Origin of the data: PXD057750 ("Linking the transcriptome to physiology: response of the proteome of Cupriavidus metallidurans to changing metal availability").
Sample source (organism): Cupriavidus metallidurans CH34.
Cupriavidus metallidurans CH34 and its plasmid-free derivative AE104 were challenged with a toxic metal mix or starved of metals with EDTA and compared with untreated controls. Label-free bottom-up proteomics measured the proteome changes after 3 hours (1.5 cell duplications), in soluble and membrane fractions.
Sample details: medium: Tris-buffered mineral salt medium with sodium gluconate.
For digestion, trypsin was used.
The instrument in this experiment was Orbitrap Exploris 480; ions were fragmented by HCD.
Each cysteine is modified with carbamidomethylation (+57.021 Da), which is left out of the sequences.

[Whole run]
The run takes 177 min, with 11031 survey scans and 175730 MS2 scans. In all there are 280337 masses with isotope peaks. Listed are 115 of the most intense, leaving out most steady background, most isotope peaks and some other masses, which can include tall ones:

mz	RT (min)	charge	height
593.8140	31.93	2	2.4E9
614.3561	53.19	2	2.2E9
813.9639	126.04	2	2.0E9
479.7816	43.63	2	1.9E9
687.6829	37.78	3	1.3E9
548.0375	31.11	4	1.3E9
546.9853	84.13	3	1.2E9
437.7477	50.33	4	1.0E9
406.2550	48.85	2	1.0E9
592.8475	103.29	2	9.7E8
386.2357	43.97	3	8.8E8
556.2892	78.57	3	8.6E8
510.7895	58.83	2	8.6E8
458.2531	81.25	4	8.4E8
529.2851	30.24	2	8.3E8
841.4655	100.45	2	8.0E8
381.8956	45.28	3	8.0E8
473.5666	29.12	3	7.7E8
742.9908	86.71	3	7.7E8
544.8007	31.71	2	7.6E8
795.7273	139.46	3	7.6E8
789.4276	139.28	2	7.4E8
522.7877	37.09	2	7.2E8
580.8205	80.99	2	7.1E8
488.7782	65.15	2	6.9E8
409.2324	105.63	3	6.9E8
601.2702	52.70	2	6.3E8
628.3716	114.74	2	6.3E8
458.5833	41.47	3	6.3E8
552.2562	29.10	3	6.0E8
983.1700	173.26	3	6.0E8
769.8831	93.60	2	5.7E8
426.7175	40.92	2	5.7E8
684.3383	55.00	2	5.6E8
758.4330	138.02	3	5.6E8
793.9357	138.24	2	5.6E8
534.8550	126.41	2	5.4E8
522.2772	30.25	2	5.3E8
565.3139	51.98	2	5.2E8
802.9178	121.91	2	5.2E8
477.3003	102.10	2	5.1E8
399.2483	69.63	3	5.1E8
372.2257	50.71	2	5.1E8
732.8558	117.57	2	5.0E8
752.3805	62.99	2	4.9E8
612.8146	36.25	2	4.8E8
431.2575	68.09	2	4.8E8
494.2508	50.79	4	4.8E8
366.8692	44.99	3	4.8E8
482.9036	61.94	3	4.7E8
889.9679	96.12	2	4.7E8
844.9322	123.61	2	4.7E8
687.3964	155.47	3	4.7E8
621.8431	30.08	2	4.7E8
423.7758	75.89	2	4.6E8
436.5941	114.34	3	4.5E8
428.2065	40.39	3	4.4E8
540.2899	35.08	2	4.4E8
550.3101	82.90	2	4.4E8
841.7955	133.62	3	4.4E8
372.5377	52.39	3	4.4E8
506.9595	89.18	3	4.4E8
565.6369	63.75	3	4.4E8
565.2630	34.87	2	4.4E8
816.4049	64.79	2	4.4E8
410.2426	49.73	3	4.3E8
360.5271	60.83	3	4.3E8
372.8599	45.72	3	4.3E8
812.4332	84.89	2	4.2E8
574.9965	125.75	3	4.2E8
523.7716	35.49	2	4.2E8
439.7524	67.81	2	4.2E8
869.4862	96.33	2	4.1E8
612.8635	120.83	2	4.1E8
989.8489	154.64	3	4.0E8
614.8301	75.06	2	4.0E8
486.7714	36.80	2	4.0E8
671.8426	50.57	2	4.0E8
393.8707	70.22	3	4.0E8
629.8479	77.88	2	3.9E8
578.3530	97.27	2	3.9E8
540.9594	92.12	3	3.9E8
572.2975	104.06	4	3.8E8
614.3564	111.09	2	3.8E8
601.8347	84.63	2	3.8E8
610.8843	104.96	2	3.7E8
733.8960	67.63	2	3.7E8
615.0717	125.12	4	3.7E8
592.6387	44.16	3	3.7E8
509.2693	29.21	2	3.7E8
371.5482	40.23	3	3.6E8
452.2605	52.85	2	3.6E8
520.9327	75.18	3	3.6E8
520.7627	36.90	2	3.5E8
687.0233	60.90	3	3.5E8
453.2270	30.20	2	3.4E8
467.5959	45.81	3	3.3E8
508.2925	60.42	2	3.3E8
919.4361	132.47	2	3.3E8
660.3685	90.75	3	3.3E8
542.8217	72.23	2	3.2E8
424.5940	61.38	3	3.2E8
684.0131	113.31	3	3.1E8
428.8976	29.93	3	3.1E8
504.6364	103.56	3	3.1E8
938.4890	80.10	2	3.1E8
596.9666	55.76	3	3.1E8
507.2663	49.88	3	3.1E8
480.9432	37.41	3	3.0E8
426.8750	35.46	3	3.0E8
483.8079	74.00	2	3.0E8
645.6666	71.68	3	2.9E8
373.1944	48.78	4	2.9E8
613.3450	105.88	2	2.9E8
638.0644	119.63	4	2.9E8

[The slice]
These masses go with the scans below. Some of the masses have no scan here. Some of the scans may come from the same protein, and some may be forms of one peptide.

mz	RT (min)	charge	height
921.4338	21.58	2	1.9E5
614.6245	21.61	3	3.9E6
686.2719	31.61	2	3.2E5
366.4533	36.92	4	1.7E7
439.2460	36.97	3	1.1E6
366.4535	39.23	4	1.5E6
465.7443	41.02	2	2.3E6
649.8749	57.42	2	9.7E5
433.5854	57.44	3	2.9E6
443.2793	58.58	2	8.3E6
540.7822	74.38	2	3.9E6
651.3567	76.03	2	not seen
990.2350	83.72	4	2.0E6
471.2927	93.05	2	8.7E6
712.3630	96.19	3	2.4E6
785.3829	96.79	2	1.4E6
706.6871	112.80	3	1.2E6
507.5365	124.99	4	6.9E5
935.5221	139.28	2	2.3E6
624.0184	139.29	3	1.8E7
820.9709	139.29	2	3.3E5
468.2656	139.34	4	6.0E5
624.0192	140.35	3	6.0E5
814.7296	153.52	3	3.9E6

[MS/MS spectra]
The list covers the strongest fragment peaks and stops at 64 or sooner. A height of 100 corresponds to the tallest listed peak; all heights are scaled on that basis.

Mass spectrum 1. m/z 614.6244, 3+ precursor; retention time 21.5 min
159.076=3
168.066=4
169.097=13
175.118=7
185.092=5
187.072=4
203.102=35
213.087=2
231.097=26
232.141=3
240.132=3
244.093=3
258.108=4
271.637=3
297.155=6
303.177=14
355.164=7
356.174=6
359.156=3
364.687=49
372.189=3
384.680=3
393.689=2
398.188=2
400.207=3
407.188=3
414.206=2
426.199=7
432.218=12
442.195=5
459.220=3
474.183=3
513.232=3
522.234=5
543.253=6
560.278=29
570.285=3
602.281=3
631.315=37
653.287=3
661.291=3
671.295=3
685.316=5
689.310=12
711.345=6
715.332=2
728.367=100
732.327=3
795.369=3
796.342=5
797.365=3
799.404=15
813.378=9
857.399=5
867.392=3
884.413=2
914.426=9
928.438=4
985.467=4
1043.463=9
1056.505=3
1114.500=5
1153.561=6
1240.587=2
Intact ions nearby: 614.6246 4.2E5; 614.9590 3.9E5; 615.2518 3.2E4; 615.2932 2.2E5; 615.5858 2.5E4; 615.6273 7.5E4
Best match: TEQDKSPAADAPAQEAGR - high, 99%
From: Bifunctional chorismate mutase/prephenate dehydratase (pheA, Q1LQH4)
Assigned peaks: int(AD-CO) (159.076); int(PA) (169.097); y1 (175.118); int(SP) (185.092); int(AD) (187.072); a2 (203.102); b2-H2O (213.087); b2 (231.097); y2 (232.141); int(PAA) (240.132); int(QD) (244.093); int(EQ) (258.108); y5-H2O 2+ (271.637); int(PAQ) (297.155); y3 (303.177); y7-NH3 2+ (356.174); b3 (359.156); y7 2+ (364.687); int(QDK) (372.189); b7-H2O 2+ (384.680); y8 2+ (400.207); y4-H2O (414.206); int(PAQE) (426.199); y4 (432.218); int(QDKS) (459.220); b4 (474.183); b10-H2O 2+ (513.232); b10 2+ (522.234); y5-NH3 (543.253); y5 (560.278); b5 (602.281); y6 (631.315); b6-H2O (671.295); b6 (689.310); y7-NH3 (711.345); y7 (728.367); y8 (799.404); b8 (857.399); y9 (914.426); b9 (928.438); y10 (985.467); b10 (1043.463); y11 (1056.505); b11 (1114.500); y12 (1153.561); y13 (1240.587)

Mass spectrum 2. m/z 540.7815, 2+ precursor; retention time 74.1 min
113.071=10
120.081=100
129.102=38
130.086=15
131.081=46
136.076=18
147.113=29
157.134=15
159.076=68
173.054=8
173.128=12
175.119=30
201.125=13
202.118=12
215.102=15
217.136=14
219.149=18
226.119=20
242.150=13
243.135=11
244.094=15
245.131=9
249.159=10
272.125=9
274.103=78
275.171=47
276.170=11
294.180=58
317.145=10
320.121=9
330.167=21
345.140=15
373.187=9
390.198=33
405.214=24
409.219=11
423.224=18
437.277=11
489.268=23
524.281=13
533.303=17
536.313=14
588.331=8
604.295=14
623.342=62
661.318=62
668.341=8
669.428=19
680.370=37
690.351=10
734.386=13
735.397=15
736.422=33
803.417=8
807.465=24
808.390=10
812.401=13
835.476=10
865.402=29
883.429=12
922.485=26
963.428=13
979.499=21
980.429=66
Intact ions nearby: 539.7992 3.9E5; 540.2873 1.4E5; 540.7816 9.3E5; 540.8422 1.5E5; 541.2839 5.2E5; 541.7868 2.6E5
Best match: TGDALSLEFK - high, 99%
From: Phenazine biosynthesis PhzC/PhzF protein (Rmet_0821, Q1LQ69)
Assigned peaks: imm. F (120.081); y1-H2O (129.102); y1-NH3 (130.086); a2 (131.081); y1 (147.113); b2 (159.076); int(GD) (173.054); int(LS-CO) (173.128); int(LS) (201.125); int(LE) (243.135); int(GDA) (244.094); b3 (274.103); y2-H2O (276.170); y2 (294.180); a4 (317.145); int(SLE) (330.167); b4 (345.140); y3-H2O (405.214); y3 (423.224); y4 (536.313); y5 (623.342); y6 (736.422); y7 (807.465); y8 (922.485); y9 (979.499)

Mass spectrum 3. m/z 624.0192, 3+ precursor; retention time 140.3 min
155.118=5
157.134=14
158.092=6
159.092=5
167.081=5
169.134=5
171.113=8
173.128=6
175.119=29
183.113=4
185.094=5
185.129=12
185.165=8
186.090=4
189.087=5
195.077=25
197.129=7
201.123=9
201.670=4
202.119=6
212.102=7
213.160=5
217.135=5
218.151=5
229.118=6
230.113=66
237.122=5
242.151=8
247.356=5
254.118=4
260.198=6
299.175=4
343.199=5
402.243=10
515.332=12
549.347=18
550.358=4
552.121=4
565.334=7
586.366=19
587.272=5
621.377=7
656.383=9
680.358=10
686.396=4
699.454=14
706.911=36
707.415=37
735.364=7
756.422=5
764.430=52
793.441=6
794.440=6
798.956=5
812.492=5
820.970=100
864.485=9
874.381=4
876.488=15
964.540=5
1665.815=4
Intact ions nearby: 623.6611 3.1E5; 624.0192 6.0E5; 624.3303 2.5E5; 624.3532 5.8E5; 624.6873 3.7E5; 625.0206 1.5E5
Best match: TQIDTVDRELLALLNR - high, 99%
From: Bifunctional chorismate mutase/prephenate dehydratase (pheA, Q1LQH4)
Assigned peaks: int(LA-CO) (157.134); y1-NH3 (158.092); int(TV-CO) (173.128); y1 (175.119); int(TV-H2O) (183.113); int(LA) (185.129); int(TV) (201.123); a2 (202.119); b2-H2O (212.102); int(ID) (229.118); b2 (230.113); int(QI) (242.151); b3 (343.199); y3 (402.243); y4 (515.332); y9 2+ (549.347); y5 (586.366); y11 2+ (656.383); y6 (699.454); y12 2+ (706.911); y12 2+ 13C (707.415); y13 2+ (764.430); y14 2+ (820.970); y15-NH3 2+ (876.488)

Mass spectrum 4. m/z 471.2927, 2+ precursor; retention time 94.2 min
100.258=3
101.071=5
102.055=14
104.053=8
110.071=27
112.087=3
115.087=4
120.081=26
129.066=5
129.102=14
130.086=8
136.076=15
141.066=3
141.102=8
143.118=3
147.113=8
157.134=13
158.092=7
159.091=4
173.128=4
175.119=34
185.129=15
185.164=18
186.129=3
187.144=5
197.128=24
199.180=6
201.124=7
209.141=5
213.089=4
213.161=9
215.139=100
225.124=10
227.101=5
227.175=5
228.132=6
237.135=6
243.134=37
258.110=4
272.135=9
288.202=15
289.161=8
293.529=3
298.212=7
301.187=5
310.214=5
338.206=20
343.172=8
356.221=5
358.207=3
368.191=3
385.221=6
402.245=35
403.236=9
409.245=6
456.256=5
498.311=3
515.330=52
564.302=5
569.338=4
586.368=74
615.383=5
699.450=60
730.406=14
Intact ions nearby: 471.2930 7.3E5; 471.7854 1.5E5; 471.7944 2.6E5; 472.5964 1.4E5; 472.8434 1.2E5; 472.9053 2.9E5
Against scan 3, the neutral mass is about 928.46 Da lighter. Recurring here: that scan's y1, y3, y4, y5 and y6.
Best match: ELLALLNR - fairly high, 95%
From: Bifunctional chorismate mutase/prephenate dehydratase (pheA, Q1LQH4)
Assigned peaks: a1 (102.055); imm. R-NH3 (112.087); int(LA-CO) (157.134); y1-NH3 (158.092); y1 (175.119); int(LA) (185.129); int(LL-CO) (199.180); a2 (215.139); b2-H2O (225.124); int(LL) (227.175); b2 (243.134); y2-NH3 (272.135); y2 (289.161); int(LLA) (298.212); b3-H2O (338.206); b3 (356.221); y3-NH3 (385.221); y3 (402.245); b4-H2O (409.245); y4 (515.330); y5-NH3 (569.338); y5 (586.368); y6 (699.450)

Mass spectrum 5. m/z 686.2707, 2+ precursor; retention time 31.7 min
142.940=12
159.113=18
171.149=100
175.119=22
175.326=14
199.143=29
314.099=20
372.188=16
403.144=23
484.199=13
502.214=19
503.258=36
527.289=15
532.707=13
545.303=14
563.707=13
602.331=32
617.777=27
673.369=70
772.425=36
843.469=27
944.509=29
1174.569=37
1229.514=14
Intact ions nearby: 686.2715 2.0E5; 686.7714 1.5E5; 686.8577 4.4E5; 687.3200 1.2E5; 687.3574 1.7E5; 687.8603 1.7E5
Best match: unknown

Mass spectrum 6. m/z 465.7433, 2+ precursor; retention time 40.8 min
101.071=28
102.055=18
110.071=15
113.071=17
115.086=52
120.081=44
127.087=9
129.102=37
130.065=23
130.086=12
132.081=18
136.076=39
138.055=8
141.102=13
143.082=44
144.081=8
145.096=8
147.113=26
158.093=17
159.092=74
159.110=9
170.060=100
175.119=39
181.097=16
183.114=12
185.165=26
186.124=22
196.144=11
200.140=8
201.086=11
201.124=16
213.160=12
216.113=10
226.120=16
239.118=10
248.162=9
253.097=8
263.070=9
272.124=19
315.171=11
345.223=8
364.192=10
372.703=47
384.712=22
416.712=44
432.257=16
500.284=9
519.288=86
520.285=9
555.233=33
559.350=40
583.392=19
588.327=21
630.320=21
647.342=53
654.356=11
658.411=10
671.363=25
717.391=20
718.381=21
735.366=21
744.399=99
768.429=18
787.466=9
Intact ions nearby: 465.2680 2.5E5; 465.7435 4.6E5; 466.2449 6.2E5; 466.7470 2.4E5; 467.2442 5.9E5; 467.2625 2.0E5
Best match: WPQSSLGR - high, 99%
From: Phenazine biosynthesis PhzC/PhzF protein (Rmet_0821, Q1LQ69)
Assigned peaks: imm. Q (101.071); y1-NH3 (158.093); imm. W (159.092); y1 (175.119); y6-H2O 2+ (315.171); y3 (345.223); y7-NH3 2+ (364.192); y7 2+ (372.703); y4 (432.257); y5 (519.288); y6-NH3 (630.320); y6 (647.342); y7 (744.399)

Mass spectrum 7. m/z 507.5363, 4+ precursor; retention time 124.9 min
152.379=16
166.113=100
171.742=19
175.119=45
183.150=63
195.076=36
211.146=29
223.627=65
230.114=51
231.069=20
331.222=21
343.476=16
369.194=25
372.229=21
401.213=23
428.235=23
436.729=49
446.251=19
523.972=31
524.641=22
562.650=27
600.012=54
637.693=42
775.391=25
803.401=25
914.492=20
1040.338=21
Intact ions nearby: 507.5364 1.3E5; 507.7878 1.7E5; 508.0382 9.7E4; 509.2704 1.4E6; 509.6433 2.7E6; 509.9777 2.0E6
Best match: TQIDTVDRELLALLN(deam)RR - medium, 65%
From: Bifunctional chorismate mutase/prephenate dehydratase (pheA, Q1LQH4), if the peptide is right
Assigned peaks: y2 2+ (166.113); y1 (175.119); y3 2+ (223.627); b2 (230.114); y2 (331.222); y6 2+ (372.229); y3-H2O (428.235); y3 (446.251); y13 3+ (523.972); y15 3+ (600.012)

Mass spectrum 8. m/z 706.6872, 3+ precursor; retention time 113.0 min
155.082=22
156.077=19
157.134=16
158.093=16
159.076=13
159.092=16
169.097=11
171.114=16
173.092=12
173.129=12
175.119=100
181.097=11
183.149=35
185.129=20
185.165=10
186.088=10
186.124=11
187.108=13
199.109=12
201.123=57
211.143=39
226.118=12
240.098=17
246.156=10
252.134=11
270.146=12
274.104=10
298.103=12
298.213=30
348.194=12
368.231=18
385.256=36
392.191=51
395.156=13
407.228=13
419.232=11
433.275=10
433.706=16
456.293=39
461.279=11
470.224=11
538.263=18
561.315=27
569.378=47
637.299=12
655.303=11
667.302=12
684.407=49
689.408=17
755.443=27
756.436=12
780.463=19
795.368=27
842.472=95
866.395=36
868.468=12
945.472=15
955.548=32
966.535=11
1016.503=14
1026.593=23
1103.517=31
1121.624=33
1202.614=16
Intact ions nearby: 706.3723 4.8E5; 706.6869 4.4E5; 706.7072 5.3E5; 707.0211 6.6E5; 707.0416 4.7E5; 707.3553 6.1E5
Best match: (pyro)-QDAPGPSAQEQALSADLAPLR - high, 99%
From: Bifunctional chorismate mutase/prephenate dehydratase (pheA, Q1LQH4)
Assigned peaks: y1-NH3 (158.093); y1 (175.119); int(APG) (226.118); int(PGP) (252.134); int(SAD) (274.104); b3 (298.103); y3-NH3 (368.231); y3 (385.256); b4 (395.156); y4 (456.293); int(PGPSAQ) (538.263); y5 (569.378); y6 (684.407); y7 (755.443); y8 (842.472); y10 (1026.593)

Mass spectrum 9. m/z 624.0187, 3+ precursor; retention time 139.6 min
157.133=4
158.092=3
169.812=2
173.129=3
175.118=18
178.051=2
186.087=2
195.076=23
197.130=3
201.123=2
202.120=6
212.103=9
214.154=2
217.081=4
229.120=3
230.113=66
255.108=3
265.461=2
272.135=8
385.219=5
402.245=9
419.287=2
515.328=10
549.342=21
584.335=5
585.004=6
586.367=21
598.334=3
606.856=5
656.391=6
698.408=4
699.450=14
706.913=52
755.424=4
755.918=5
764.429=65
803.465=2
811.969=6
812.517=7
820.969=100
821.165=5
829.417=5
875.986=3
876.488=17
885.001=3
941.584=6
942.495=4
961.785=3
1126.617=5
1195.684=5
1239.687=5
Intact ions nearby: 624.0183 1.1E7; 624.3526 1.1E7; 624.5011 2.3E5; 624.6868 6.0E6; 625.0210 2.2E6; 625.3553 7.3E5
The same precursor as scan 3. The peaks in common include scan 3's y4, y5, y6, y9 2+, y11 2+, y12 2+, y13 2+ and y14 2+.
Best match: TQIDTVDRELLALLNR - high, 99%
From: Bifunctional chorismate mutase/prephenate dehydratase (pheA, Q1LQH4)
Assigned peaks: y1-NH3 (158.092); int(TV-CO) (173.129); y1 (175.118); int(TV) (201.123); a2 (202.120); b2-H2O (212.103); int(DT) (217.081); int(ID) (229.120); b2 (230.113); y2-NH3 (272.135); y3-NH3 (385.219); y3 (402.245); y4 (515.328); y9 2+ (549.342); y5 (586.367); y10 2+ (606.856); y11 2+ (656.391); y6 (699.450); y12 2+ (706.913); y13-H2O 2+ (755.424); y13-NH3 2+ (755.918); y13 2+ (764.429); y14-H2O 2+ (811.969); y14 2+ (820.969); y15-H2O 2+ (875.986); y15-NH3 2+ (876.488); y15 2+ (885.001); y8 (941.584); y10-NH3 (1195.684)

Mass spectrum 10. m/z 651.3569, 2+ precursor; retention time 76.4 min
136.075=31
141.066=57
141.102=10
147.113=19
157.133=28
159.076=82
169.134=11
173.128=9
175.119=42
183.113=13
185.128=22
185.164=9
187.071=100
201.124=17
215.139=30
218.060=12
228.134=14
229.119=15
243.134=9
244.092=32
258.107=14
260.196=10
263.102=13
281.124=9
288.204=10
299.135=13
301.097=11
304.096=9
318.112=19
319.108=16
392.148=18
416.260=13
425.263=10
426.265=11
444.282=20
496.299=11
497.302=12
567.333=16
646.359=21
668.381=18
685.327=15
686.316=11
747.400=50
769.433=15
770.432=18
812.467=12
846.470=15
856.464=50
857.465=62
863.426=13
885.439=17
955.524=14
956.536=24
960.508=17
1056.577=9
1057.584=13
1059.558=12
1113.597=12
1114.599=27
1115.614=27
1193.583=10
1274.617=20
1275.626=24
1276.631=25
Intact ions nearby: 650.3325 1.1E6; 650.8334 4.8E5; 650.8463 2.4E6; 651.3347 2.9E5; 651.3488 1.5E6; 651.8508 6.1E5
Best match: LDLNVTTEGAIR - high, 99%
From: Phenazine biosynthesis PhzC/PhzF protein (Rmet_0821, Q1LQ69)
Assigned peaks: y1 (175.119); a2 (201.124); b2 (229.119); y2 (288.204); y4 (416.260); y6 (646.359); y7 (747.400); y8 (846.470); y9 (960.508); y10-NH3 (1056.577)

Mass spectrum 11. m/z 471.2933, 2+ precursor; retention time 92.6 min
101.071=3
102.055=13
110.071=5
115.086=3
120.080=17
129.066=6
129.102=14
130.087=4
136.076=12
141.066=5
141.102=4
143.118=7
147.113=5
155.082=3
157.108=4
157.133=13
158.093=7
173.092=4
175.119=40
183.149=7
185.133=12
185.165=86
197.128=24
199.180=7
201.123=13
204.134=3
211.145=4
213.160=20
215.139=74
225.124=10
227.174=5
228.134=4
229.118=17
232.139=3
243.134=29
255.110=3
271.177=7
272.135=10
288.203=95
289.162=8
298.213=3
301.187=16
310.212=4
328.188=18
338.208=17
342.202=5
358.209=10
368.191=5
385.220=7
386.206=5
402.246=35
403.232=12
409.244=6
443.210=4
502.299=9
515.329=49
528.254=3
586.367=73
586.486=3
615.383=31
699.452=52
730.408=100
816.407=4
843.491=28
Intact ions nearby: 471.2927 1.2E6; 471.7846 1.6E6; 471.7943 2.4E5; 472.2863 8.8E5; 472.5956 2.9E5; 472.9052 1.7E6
Same precursor as scan 4, but 2 min earlier. Recurring here: scan 4's b2, y1, y2, y3, y4, y5 and y6.
Best match: ELLALLNR - high, 99%
From: Bifunctional chorismate mutase/prephenate dehydratase (pheA, Q1LQH4)
Assigned peaks: a1 (102.055); y1-H2O (157.108); y1-NH3 (158.093); y1 (175.119); a2 (215.139); b2-H2O (225.124); b2 (243.134); y2-NH3 (272.135); y2 (289.162); int(LLA) (298.213); b3-H2O (338.208); y3-NH3 (385.220); y3 (402.246); b4-H2O (409.244); y4 (515.329); y5 (586.367); y6 (699.452)

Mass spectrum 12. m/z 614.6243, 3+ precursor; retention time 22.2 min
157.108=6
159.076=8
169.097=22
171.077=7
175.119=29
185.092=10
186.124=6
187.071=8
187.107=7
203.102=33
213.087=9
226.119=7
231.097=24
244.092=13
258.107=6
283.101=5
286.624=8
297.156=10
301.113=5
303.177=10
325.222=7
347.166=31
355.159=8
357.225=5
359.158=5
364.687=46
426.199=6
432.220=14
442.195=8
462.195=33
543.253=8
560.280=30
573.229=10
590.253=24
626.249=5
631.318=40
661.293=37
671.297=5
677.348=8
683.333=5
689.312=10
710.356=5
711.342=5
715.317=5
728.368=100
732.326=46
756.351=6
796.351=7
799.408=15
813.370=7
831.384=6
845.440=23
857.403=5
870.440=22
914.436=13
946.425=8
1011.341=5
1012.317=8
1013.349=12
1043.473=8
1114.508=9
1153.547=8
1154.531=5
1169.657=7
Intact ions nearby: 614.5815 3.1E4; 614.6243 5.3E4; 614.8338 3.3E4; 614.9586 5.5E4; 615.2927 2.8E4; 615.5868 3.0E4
The same precursor as scan 1. Shared peaks include scan 1's y4, y5, y6, y7, y7 2+, y8, y9 and y12.
Best match: TEQDKSPAADAPAQEAGR - high, 99%
From: Bifunctional chorismate mutase/prephenate dehydratase (pheA, Q1LQH4)
Assigned peaks: y1-H2O (157.108); int(AD-CO) (159.076); int(PA) (169.097); y1 (175.119); int(SP) (185.092); int(AD) (187.071); a2 (203.102); b2-H2O (213.087); b2 (231.097); int(QD) (244.092); int(EQ) (258.107); int(PAQ) (297.156); y3 (303.177); b3 (359.158); y7 2+ (364.687); int(PAQE) (426.199); y4 (432.220); y5-NH3 (543.253); y5 (560.280); y6 (631.318); b6-H2O (671.297); b6 (689.312); y7-H2O (710.356); y7-NH3 (711.342); y7 (728.368); y8 (799.408); b8 (857.403); y9 (914.436); b10 (1043.473); b11 (1114.508); y12 (1153.547)

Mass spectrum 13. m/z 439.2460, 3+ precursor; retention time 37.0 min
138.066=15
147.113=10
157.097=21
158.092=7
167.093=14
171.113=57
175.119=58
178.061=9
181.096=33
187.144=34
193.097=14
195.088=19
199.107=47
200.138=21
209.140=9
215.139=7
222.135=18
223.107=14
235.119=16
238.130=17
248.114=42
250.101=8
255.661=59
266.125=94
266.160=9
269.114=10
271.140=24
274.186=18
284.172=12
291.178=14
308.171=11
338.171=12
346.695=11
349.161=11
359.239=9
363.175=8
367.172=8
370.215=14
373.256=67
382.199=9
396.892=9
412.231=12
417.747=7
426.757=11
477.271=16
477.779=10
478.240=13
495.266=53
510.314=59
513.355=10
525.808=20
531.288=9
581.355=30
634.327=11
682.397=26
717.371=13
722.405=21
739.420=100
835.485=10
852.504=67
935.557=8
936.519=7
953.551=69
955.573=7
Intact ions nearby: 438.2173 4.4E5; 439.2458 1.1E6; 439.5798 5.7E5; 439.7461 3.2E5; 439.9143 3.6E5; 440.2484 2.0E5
Best match: AGHPTLGTAHVVR - high, 99%
From: Phenazine biosynthesis PhzC/PhzF protein (Rmet_0821, Q1LQ69)
Assigned peaks: y1-NH3 (158.092); int(GH-CO) (167.093); int(LG) (171.113); y1 (175.119); int(PT-H2O) (181.096); int(TL-CO) (187.144); int(GH) (195.088); int(PT) (199.107); int(TL) (215.139); int(HP) (235.119); a3 (238.130); b3-H2O (248.114); y4 2+ (255.661); b3 (266.125); y2 (274.186); y5 2+ (291.178); int(AHV) (308.171); b4 (363.175); int(GTAH) (367.172); y7 2+ (370.215); y3 (373.256); y8-H2O 2+ (417.747); y8 2+ (426.757); y9 2+ (477.271); y4 (510.314); y10 2+ (525.808); y5 (581.355); b7 (634.327); y6 (682.397); b8-H2O (717.371); y7-NH3 (722.405); y7 (739.420); y8-NH3 (835.485); y8 (852.504); y9-H2O (935.557); y9-NH3 (936.519); y9 (953.551)

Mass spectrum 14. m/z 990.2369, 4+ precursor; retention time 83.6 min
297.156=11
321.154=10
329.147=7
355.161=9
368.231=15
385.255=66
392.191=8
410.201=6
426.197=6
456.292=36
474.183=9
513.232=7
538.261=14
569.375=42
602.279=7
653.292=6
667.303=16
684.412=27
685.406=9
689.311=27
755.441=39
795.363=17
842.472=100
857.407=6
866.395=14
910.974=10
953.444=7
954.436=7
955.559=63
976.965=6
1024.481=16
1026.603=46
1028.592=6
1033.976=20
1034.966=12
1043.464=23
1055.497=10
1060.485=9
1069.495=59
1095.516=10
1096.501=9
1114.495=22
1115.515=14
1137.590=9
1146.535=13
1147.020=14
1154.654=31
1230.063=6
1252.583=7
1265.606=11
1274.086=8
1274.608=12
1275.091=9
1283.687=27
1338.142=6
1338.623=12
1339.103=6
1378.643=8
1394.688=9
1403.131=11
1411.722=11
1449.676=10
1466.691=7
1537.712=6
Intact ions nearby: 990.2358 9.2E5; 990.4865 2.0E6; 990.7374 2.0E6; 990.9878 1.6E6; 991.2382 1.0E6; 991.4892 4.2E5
Relative to scan 1, the neutral mass is about 2116.07 Da heavier. The peaks in common include scan 1's b4, b5, b6, b8, b10 and b11.
Best match: TEQDKSPAADAPAQEAGRQDAPGPSAQEQALSADLAPLR - high, 99%
From: Bifunctional chorismate mutase/prephenate dehydratase (pheA, Q1LQH4)
Assigned peaks: int(PAQ) (297.156); int(AQE) (329.147); int(PAAD) (355.161); y3-NH3 (368.231); y3 (385.255); int(PGPSA) (410.201); int(PAQE) (426.197); y4 (456.292); b4 (474.183); b10-H2O 2+ (513.232); int(PGPSAQ) (538.261); y5 (569.375); b5 (602.279); y6 (684.412); b6 (689.311); y7 (755.441); y8 (842.472); b8 (857.407); y18 2+ (910.974); y9 (955.559); y10 (1026.603); b20 2+ (1033.976); b10 (1043.464); b21-H2O 2+ (1060.485); b21 2+ (1069.495); b11-H2O (1096.501); b11 (1114.495); y22-NH3 2+ (1137.590); b23 2+ (1146.535); y11 (1154.654); b25-NH3 2+ (1230.063); b26 2+ (1274.086); y12 (1283.687); b27 2+ (1338.142); b29 2+ (1466.691)

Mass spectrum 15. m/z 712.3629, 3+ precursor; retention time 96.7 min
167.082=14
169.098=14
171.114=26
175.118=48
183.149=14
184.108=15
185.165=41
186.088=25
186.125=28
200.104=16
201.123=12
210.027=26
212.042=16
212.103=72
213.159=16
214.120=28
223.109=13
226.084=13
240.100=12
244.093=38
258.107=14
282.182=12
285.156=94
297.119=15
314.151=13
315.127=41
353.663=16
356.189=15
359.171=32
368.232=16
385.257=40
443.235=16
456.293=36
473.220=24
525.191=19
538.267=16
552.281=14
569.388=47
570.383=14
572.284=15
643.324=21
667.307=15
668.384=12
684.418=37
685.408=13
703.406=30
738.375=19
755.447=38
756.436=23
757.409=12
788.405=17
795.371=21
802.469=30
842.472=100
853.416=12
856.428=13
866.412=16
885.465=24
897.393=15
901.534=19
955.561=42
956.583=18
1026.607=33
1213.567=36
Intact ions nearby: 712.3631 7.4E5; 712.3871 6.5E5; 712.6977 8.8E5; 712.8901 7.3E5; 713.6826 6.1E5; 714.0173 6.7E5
Relative to scan 8, the neutral mass is about 17.03 Da heavier. The peaks in common include that scan's y1, y3, y4, y5, y7, y8 and y10. Shifted by that mass: that scan's b3 to 315.127.
Best match: QDAPGPSAQEQALSADLAPLR - high, 99%
From: Bifunctional chorismate mutase/prephenate dehydratase (pheA, Q1LQH4)
Assigned peaks: y1 (175.118); b2-H2O (226.084); b2 (244.093); int(LAP) (282.182); b3-H2O (297.119); b3 (315.127); y3-NH3 (368.232); y3 (385.257); y4 (456.293); int(PGPSAQ) (538.267); y5 (569.388); y7 (755.447); y8 (842.472); y9 (955.561); y10 (1026.607)

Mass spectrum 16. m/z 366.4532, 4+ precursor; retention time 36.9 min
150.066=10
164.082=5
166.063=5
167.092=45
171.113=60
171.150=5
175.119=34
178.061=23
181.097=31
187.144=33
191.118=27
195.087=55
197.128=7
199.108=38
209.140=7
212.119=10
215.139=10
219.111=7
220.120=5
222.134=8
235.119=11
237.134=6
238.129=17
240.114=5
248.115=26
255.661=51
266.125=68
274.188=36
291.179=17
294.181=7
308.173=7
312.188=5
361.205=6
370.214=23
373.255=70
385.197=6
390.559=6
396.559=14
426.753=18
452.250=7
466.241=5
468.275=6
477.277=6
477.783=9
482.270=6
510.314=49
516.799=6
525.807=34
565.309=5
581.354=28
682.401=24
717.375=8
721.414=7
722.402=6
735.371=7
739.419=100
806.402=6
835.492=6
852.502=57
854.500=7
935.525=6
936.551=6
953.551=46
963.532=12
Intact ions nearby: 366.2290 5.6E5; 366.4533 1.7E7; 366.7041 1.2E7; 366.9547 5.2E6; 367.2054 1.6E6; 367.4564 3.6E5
Against scan 13, this peptide measures about 147.07 Da heavier. The peaks in common include that scan's y6, y7, y7 2+, y8, y8 2+, y9, y9 2+ and y10 2+.
Best match: FAGHPTLGTAHVVR - high, 99%
From: Phenazine biosynthesis PhzC/PhzF protein (Rmet_0821, Q1LQ69)
Assigned peaks: int(GH-CO) (167.092); int(LG) (171.113); y1 (175.119); int(PT-H2O) (181.097); int(TL-CO) (187.144); a2 (191.118); int(GH) (195.087); int(TL-H2O) (197.128); int(PT) (199.108); int(HV-CO) (209.140); int(TL) (215.139); b2 (219.111); int(HP) (235.119); int(HV) (237.134); y4 2+ (255.661); int(AGH) (266.125); y2 (274.188); y5 2+ (291.179); int(AHV) (308.173); y7-H2O 2+ (361.205); y7 2+ (370.214); y3 (373.255); y11 3+ (396.559); y8 2+ (426.753); y9-H2O 2+ (468.275); y9 2+ (477.277); y4 (510.314); y10-H2O 2+ (516.799); y10 2+ (525.807); y5 (581.354); y6 (682.401); y7-H2O (721.414); y7 (739.419); y8 (852.502); y9 (953.551)

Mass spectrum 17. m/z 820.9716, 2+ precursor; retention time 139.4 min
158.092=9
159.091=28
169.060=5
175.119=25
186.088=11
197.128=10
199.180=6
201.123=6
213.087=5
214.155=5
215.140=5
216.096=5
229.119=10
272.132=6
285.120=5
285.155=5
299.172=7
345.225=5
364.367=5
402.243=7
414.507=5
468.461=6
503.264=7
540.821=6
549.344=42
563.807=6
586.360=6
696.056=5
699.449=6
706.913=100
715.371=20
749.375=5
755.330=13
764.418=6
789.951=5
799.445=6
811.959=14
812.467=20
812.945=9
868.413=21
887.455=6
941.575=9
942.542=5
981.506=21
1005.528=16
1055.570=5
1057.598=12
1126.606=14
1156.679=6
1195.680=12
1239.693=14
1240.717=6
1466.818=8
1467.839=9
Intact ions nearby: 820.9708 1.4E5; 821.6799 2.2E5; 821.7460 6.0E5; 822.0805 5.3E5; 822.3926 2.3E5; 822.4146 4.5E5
Relative to scan 9, the neutral mass is about 229.11 Da lighter. The two peak together, so the shorter may have broken off the longer in the ion source. Shared peaks include scan 9's y1, y3, y5, y6, y8, y9 2+ and y12 2+.
Best match: IDTVDRELLALLNR - high, 99%
From: Bifunctional chorismate mutase/prephenate dehydratase (pheA, Q1LQH4)
Assigned peaks: y1-NH3 (158.092); y1 (175.119); a2 (201.123); b2 (229.119); y2-NH3 (272.132); y3 (402.243); y9 2+ (549.344); b10 2+ (563.807); y5 (586.360); y6 (699.449); y12 2+ (706.913); parent-H2O 2+ (811.959); parent-H2O 2+ 13C (812.467); y8 (941.575); b9 (1055.570); b10 (1126.606); y10-NH3 (1195.680); b11 (1239.693); b13 (1466.818)

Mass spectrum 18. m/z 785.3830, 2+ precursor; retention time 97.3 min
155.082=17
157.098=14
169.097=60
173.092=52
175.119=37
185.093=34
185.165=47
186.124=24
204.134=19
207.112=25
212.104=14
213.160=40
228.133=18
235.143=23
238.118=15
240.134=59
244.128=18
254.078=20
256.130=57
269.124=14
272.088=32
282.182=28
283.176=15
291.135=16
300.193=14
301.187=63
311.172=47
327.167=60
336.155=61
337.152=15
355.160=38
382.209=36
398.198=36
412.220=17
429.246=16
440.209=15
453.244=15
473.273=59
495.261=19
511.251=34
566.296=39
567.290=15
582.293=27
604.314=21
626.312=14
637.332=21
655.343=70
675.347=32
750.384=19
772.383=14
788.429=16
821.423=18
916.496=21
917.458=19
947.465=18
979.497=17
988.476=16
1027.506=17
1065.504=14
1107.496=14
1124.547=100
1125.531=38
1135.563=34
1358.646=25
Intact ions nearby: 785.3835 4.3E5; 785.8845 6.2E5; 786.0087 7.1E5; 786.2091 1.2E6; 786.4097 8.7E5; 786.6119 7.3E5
Best match: TAYVFAFDPEQPGK - high, 99%
From: Phenazine biosynthesis PhzC/PhzF protein (Rmet_0821, Q1LQ69)
Assigned peaks: b2-H2O (155.082); b2 (173.092); y2-H2O (186.124); y2 (204.134); y3-H2O (283.176); y3 (301.187); b3 (336.155); int(PEQ-H2O) (337.152); int(PEQ) (355.160); y4-NH3 (412.220); y4 (429.246); b5 (582.293); y6-H2O (637.332); y6 (655.343); y9 (988.476)

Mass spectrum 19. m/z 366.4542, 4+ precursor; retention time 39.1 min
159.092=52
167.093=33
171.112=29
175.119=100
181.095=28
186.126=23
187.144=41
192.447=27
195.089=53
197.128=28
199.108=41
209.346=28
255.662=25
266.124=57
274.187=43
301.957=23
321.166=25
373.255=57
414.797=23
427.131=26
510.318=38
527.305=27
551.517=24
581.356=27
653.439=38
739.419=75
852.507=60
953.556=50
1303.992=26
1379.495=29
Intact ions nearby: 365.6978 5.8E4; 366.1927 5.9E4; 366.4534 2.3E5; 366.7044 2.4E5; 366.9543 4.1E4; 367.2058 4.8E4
The same precursor as scan 16, but 2 min later. Shared peaks include scan 16's y2, y3, y4, y4 2+, y5, y7, y8 and y9.
Best match: FAGHPTLGTAHVVR - high, 99%
From: Phenazine biosynthesis PhzC/PhzF protein (Rmet_0821, Q1LQ69)
Assigned peaks: int(GH-CO) (167.093); int(LG) (171.112); y1 (175.119); int(GH) (195.089); int(PT) (199.108); y4 2+ (255.662); int(AGH) (266.124); y2 (274.187); y3 (373.255); y4 (510.318); y5 (581.356); y7 (739.419); y8 (852.507); y9 (953.556)

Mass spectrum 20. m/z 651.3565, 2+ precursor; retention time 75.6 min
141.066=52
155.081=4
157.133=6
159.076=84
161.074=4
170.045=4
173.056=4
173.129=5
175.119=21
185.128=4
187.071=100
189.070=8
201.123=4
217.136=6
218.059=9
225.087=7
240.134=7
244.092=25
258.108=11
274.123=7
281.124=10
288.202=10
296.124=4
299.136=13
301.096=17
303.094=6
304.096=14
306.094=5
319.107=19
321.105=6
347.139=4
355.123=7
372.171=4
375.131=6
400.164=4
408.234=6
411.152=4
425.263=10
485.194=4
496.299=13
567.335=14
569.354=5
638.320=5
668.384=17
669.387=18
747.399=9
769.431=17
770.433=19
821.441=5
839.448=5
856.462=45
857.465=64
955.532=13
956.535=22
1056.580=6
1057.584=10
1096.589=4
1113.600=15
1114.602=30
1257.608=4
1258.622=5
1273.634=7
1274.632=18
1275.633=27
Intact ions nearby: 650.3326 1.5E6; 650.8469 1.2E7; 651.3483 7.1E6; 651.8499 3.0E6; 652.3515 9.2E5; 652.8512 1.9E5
Same precursor as scan 10. The peaks in common include scan 10's y1, y2 and y7.
Best match: LDLNVTTEGAIR - fairly high, 90%
From: Phenazine biosynthesis PhzC/PhzF protein (Rmet_0821, Q1LQ69)
Assigned peaks: y1 (175.119); a2 (201.123); y2 (288.202); y7 (747.399); y10-NH3 (1056.580)

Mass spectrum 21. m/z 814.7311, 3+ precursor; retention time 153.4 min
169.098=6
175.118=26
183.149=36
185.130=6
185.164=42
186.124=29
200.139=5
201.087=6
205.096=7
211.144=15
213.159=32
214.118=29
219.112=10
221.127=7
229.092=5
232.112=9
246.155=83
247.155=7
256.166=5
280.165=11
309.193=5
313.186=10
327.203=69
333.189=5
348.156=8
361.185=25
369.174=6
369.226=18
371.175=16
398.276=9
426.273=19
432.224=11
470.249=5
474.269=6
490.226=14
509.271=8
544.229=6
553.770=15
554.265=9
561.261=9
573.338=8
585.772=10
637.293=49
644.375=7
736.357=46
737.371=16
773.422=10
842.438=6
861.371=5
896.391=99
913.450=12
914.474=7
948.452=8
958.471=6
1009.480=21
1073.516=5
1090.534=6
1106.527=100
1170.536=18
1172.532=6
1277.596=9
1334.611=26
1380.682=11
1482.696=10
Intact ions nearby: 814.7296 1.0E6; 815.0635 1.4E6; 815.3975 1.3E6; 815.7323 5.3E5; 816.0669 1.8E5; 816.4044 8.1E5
Best match: IVNVFAESTFGGNPLCVFEDAR - high, 99%
From: Phenazine biosynthesis PhzC/PhzF protein (Rmet_0821, Q1LQ69)
Assigned peaks: y1 (175.118); int(PL-CO) (183.149); a2 (185.164); int(VN-CO) (186.124); int(AE) (201.087); int(FG) (205.096); int(PL) (211.144); b2 (213.159); int(VN) (214.118); int(FA) (219.112); int(GGN) (229.092); y2 (246.155); b3-H2O (309.193); int(VNV) (313.186); b3 (327.203); int(FAE) (348.156); y3 (361.185); int(PLC) (371.175); a4 (398.276); b4 (426.273); int(NVFA) (432.224); y4 (490.226); y9 2+ (553.770); b5 (573.338); y5 (637.293); b6 (644.375); y6 (736.357); b7 (773.422); b8-H2O (842.438); y7 (896.391); y8 (1009.480); y9 (1106.527); y11 (1277.596); y12 (1334.611)

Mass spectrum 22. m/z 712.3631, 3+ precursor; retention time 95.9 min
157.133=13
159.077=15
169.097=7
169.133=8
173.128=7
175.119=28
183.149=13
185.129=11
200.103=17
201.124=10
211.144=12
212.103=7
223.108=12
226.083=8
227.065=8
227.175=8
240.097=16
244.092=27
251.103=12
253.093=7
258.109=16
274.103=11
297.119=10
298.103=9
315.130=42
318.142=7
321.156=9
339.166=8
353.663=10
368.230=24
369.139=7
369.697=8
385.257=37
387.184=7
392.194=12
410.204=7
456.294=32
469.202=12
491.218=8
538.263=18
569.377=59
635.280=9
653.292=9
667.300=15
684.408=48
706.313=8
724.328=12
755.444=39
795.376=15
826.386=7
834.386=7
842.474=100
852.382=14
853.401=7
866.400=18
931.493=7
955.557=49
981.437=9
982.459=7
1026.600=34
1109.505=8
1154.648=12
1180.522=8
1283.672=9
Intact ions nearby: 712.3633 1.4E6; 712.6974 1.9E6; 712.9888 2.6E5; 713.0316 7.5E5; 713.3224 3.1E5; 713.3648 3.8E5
The same precursor as scan 15. The peaks in common include that scan's y1, y3, y4, y5, y7, y8, y9 and y10.
Best match: QDAPGPSAQEQALSADLAPLR - high, 99%
From: Bifunctional chorismate mutase/prephenate dehydratase (pheA, Q1LQH4)
Assigned peaks: int(AL-CO) (157.133); int(SA) (159.077); int(AP) (169.097); int(LS-CO) (173.128); y1 (175.119); int(PL-CO) (183.149); int(AL) (185.129); int(AQ) (200.103); int(LS) (201.124); int(PL) (211.144); b2-H2O (226.083); b2-NH3 (227.065); int(QE-H2O) (240.097); b2 (244.092); int(QE) (258.109); int(SAD) (274.103); b3-H2O (297.119); b3-NH3 (298.103); b3 (315.130); int(PGPS) (339.166); y3-NH3 (368.230); y3 (385.257); int(PGPSA) (410.204); y4 (456.294); b5 (469.202); int(PGPSAQ) (538.263); y5 (569.377); b7-H2O (635.280); b7 (653.292); y6 (684.408); b8-H2O (706.313); b8 (724.328); y7 (755.444); b9-H2O (834.386); y8 (842.474); b9 (852.382); y9 (955.557); b10 (981.437); y10 (1026.600); b11 (1109.505); y11 (1154.648); b12 (1180.522); y12 (1283.672)

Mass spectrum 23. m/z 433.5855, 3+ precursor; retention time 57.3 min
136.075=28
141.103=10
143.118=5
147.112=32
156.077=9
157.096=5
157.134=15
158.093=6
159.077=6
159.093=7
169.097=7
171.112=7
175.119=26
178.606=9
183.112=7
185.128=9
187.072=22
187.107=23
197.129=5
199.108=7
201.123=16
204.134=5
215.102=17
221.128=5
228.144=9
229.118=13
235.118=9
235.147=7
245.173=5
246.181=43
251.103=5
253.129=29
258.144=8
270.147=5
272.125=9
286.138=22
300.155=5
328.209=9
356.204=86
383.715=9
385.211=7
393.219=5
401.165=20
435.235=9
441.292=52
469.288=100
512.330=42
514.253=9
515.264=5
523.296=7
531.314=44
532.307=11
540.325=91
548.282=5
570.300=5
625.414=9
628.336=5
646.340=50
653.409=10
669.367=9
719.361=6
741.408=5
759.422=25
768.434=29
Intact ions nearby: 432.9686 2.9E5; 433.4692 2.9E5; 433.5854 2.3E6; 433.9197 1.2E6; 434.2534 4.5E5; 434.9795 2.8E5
Best match: RAQLALDVGEVK - high, 99%
From: Bifunctional chorismate mutase/prephenate dehydratase (pheA, Q1LQH4)
Assigned peaks: y1 (147.112); int(VG) (157.096); int(LA-CO) (157.134); int(GE-CO) (159.077); b3 2+ (178.606); int(LA) (185.128); int(GE) (187.072); int(DV-CO) (187.107); int(LD-CO) (201.123); int(DV) (215.102); b2 (228.144); int(LD) (229.118); b4 2+ (235.147); y2 (246.181); int(DVG) (272.125); int(VGE) (286.138); int(ALD) (300.155); a3 (328.209); b3 (356.204); int(DVGE) (401.165); a4 (441.292); b4 (469.288); a5 (512.330); b5-NH3 (523.296); y5 (531.314); b5 (540.325); a6 (625.414); y6-H2O (628.336); y6 (646.340); b6 (653.409); y7-H2O (741.408); y7 (759.422); b7 (768.434)

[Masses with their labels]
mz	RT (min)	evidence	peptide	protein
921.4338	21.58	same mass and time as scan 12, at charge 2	TEQDKSPAADAPAQEAGR	pheA
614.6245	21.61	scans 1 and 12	TEQDKSPAADAPAQEAGR	pheA
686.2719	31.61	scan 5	not assigned	-
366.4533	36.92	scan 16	FAGHPTLGTAHVVR	Phenazine biosynthesis PhzC/PhzF protein (Q1LQ69)
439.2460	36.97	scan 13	AGHPTLGTAHVVR	Phenazine biosynthesis PhzC/PhzF protein (Q1LQ69)
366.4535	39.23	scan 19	FAGHPTLGTAHVVR	Phenazine biosynthesis PhzC/PhzF protein (Q1LQ69)
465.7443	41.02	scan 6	WPQSSLGR	Phenazine biosynthesis PhzC/PhzF protein (Q1LQ69)
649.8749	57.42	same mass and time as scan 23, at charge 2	RAQLALDVGEVK	pheA
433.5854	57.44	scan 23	RAQLALDVGEVK	pheA
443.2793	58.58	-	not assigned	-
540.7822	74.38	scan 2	TGDALSLEFK	Phenazine biosynthesis PhzC/PhzF protein (Q1LQ69)
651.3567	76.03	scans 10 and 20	LDLNVTTEGAIR	Phenazine biosynthesis PhzC/PhzF protein (Q1LQ69)
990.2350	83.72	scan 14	TEQDKSPAADAPAQEAGRQDAPGPSAQEQALSADLAPLR	pheA
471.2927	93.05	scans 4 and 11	ELLALLNR	pheA
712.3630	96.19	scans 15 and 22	QDAPGPSAQEQALSADLAPLR	pheA
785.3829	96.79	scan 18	TAYVFAFDPEQPGK	Phenazine biosynthesis PhzC/PhzF protein (Q1LQ69)
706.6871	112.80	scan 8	(pyro)-QDAPGPSAQEQALSADLAPLR	pheA
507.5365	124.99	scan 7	TQIDTVDRELLALLN(deam)RR (uncertain)	pheA, if the peptide is right
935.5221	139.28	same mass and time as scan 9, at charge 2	TQIDTVDRELLALLNR	pheA
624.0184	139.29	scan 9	TQIDTVDRELLALLNR	pheA
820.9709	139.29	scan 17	IDTVDRELLALLNR	pheA
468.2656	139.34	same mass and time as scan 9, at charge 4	TQIDTVDRELLALLNR	pheA
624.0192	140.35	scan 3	TQIDTVDRELLALLNR	pheA
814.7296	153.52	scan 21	IVNVFAESTFGGNPLCVFEDAR	Phenazine biosynthesis PhzC/PhzF protein (Q1LQ69)

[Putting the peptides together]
- Scans 1, 3, 4, 8, 9, 11, 12, 14, 15, 17, 22 and 23: 7 peptides of Bifunctional chorismate mutase/prephenate dehydratase (pheA, Q1LQH4). These scans cover residues 2-68 of its 387 residues. Scan 7 may belong here too.
- Scans 2, 6, 10, 13, 16, 18, 19, 20 and 21: 7 peptides of Phenazine biosynthesis PhzC/PhzF protein (Rmet_0821, Q1LQ69). These scans cover residues 27-48, 91-104, 109-118, 201-208, 210-223 and 279-290 of its 305 residues.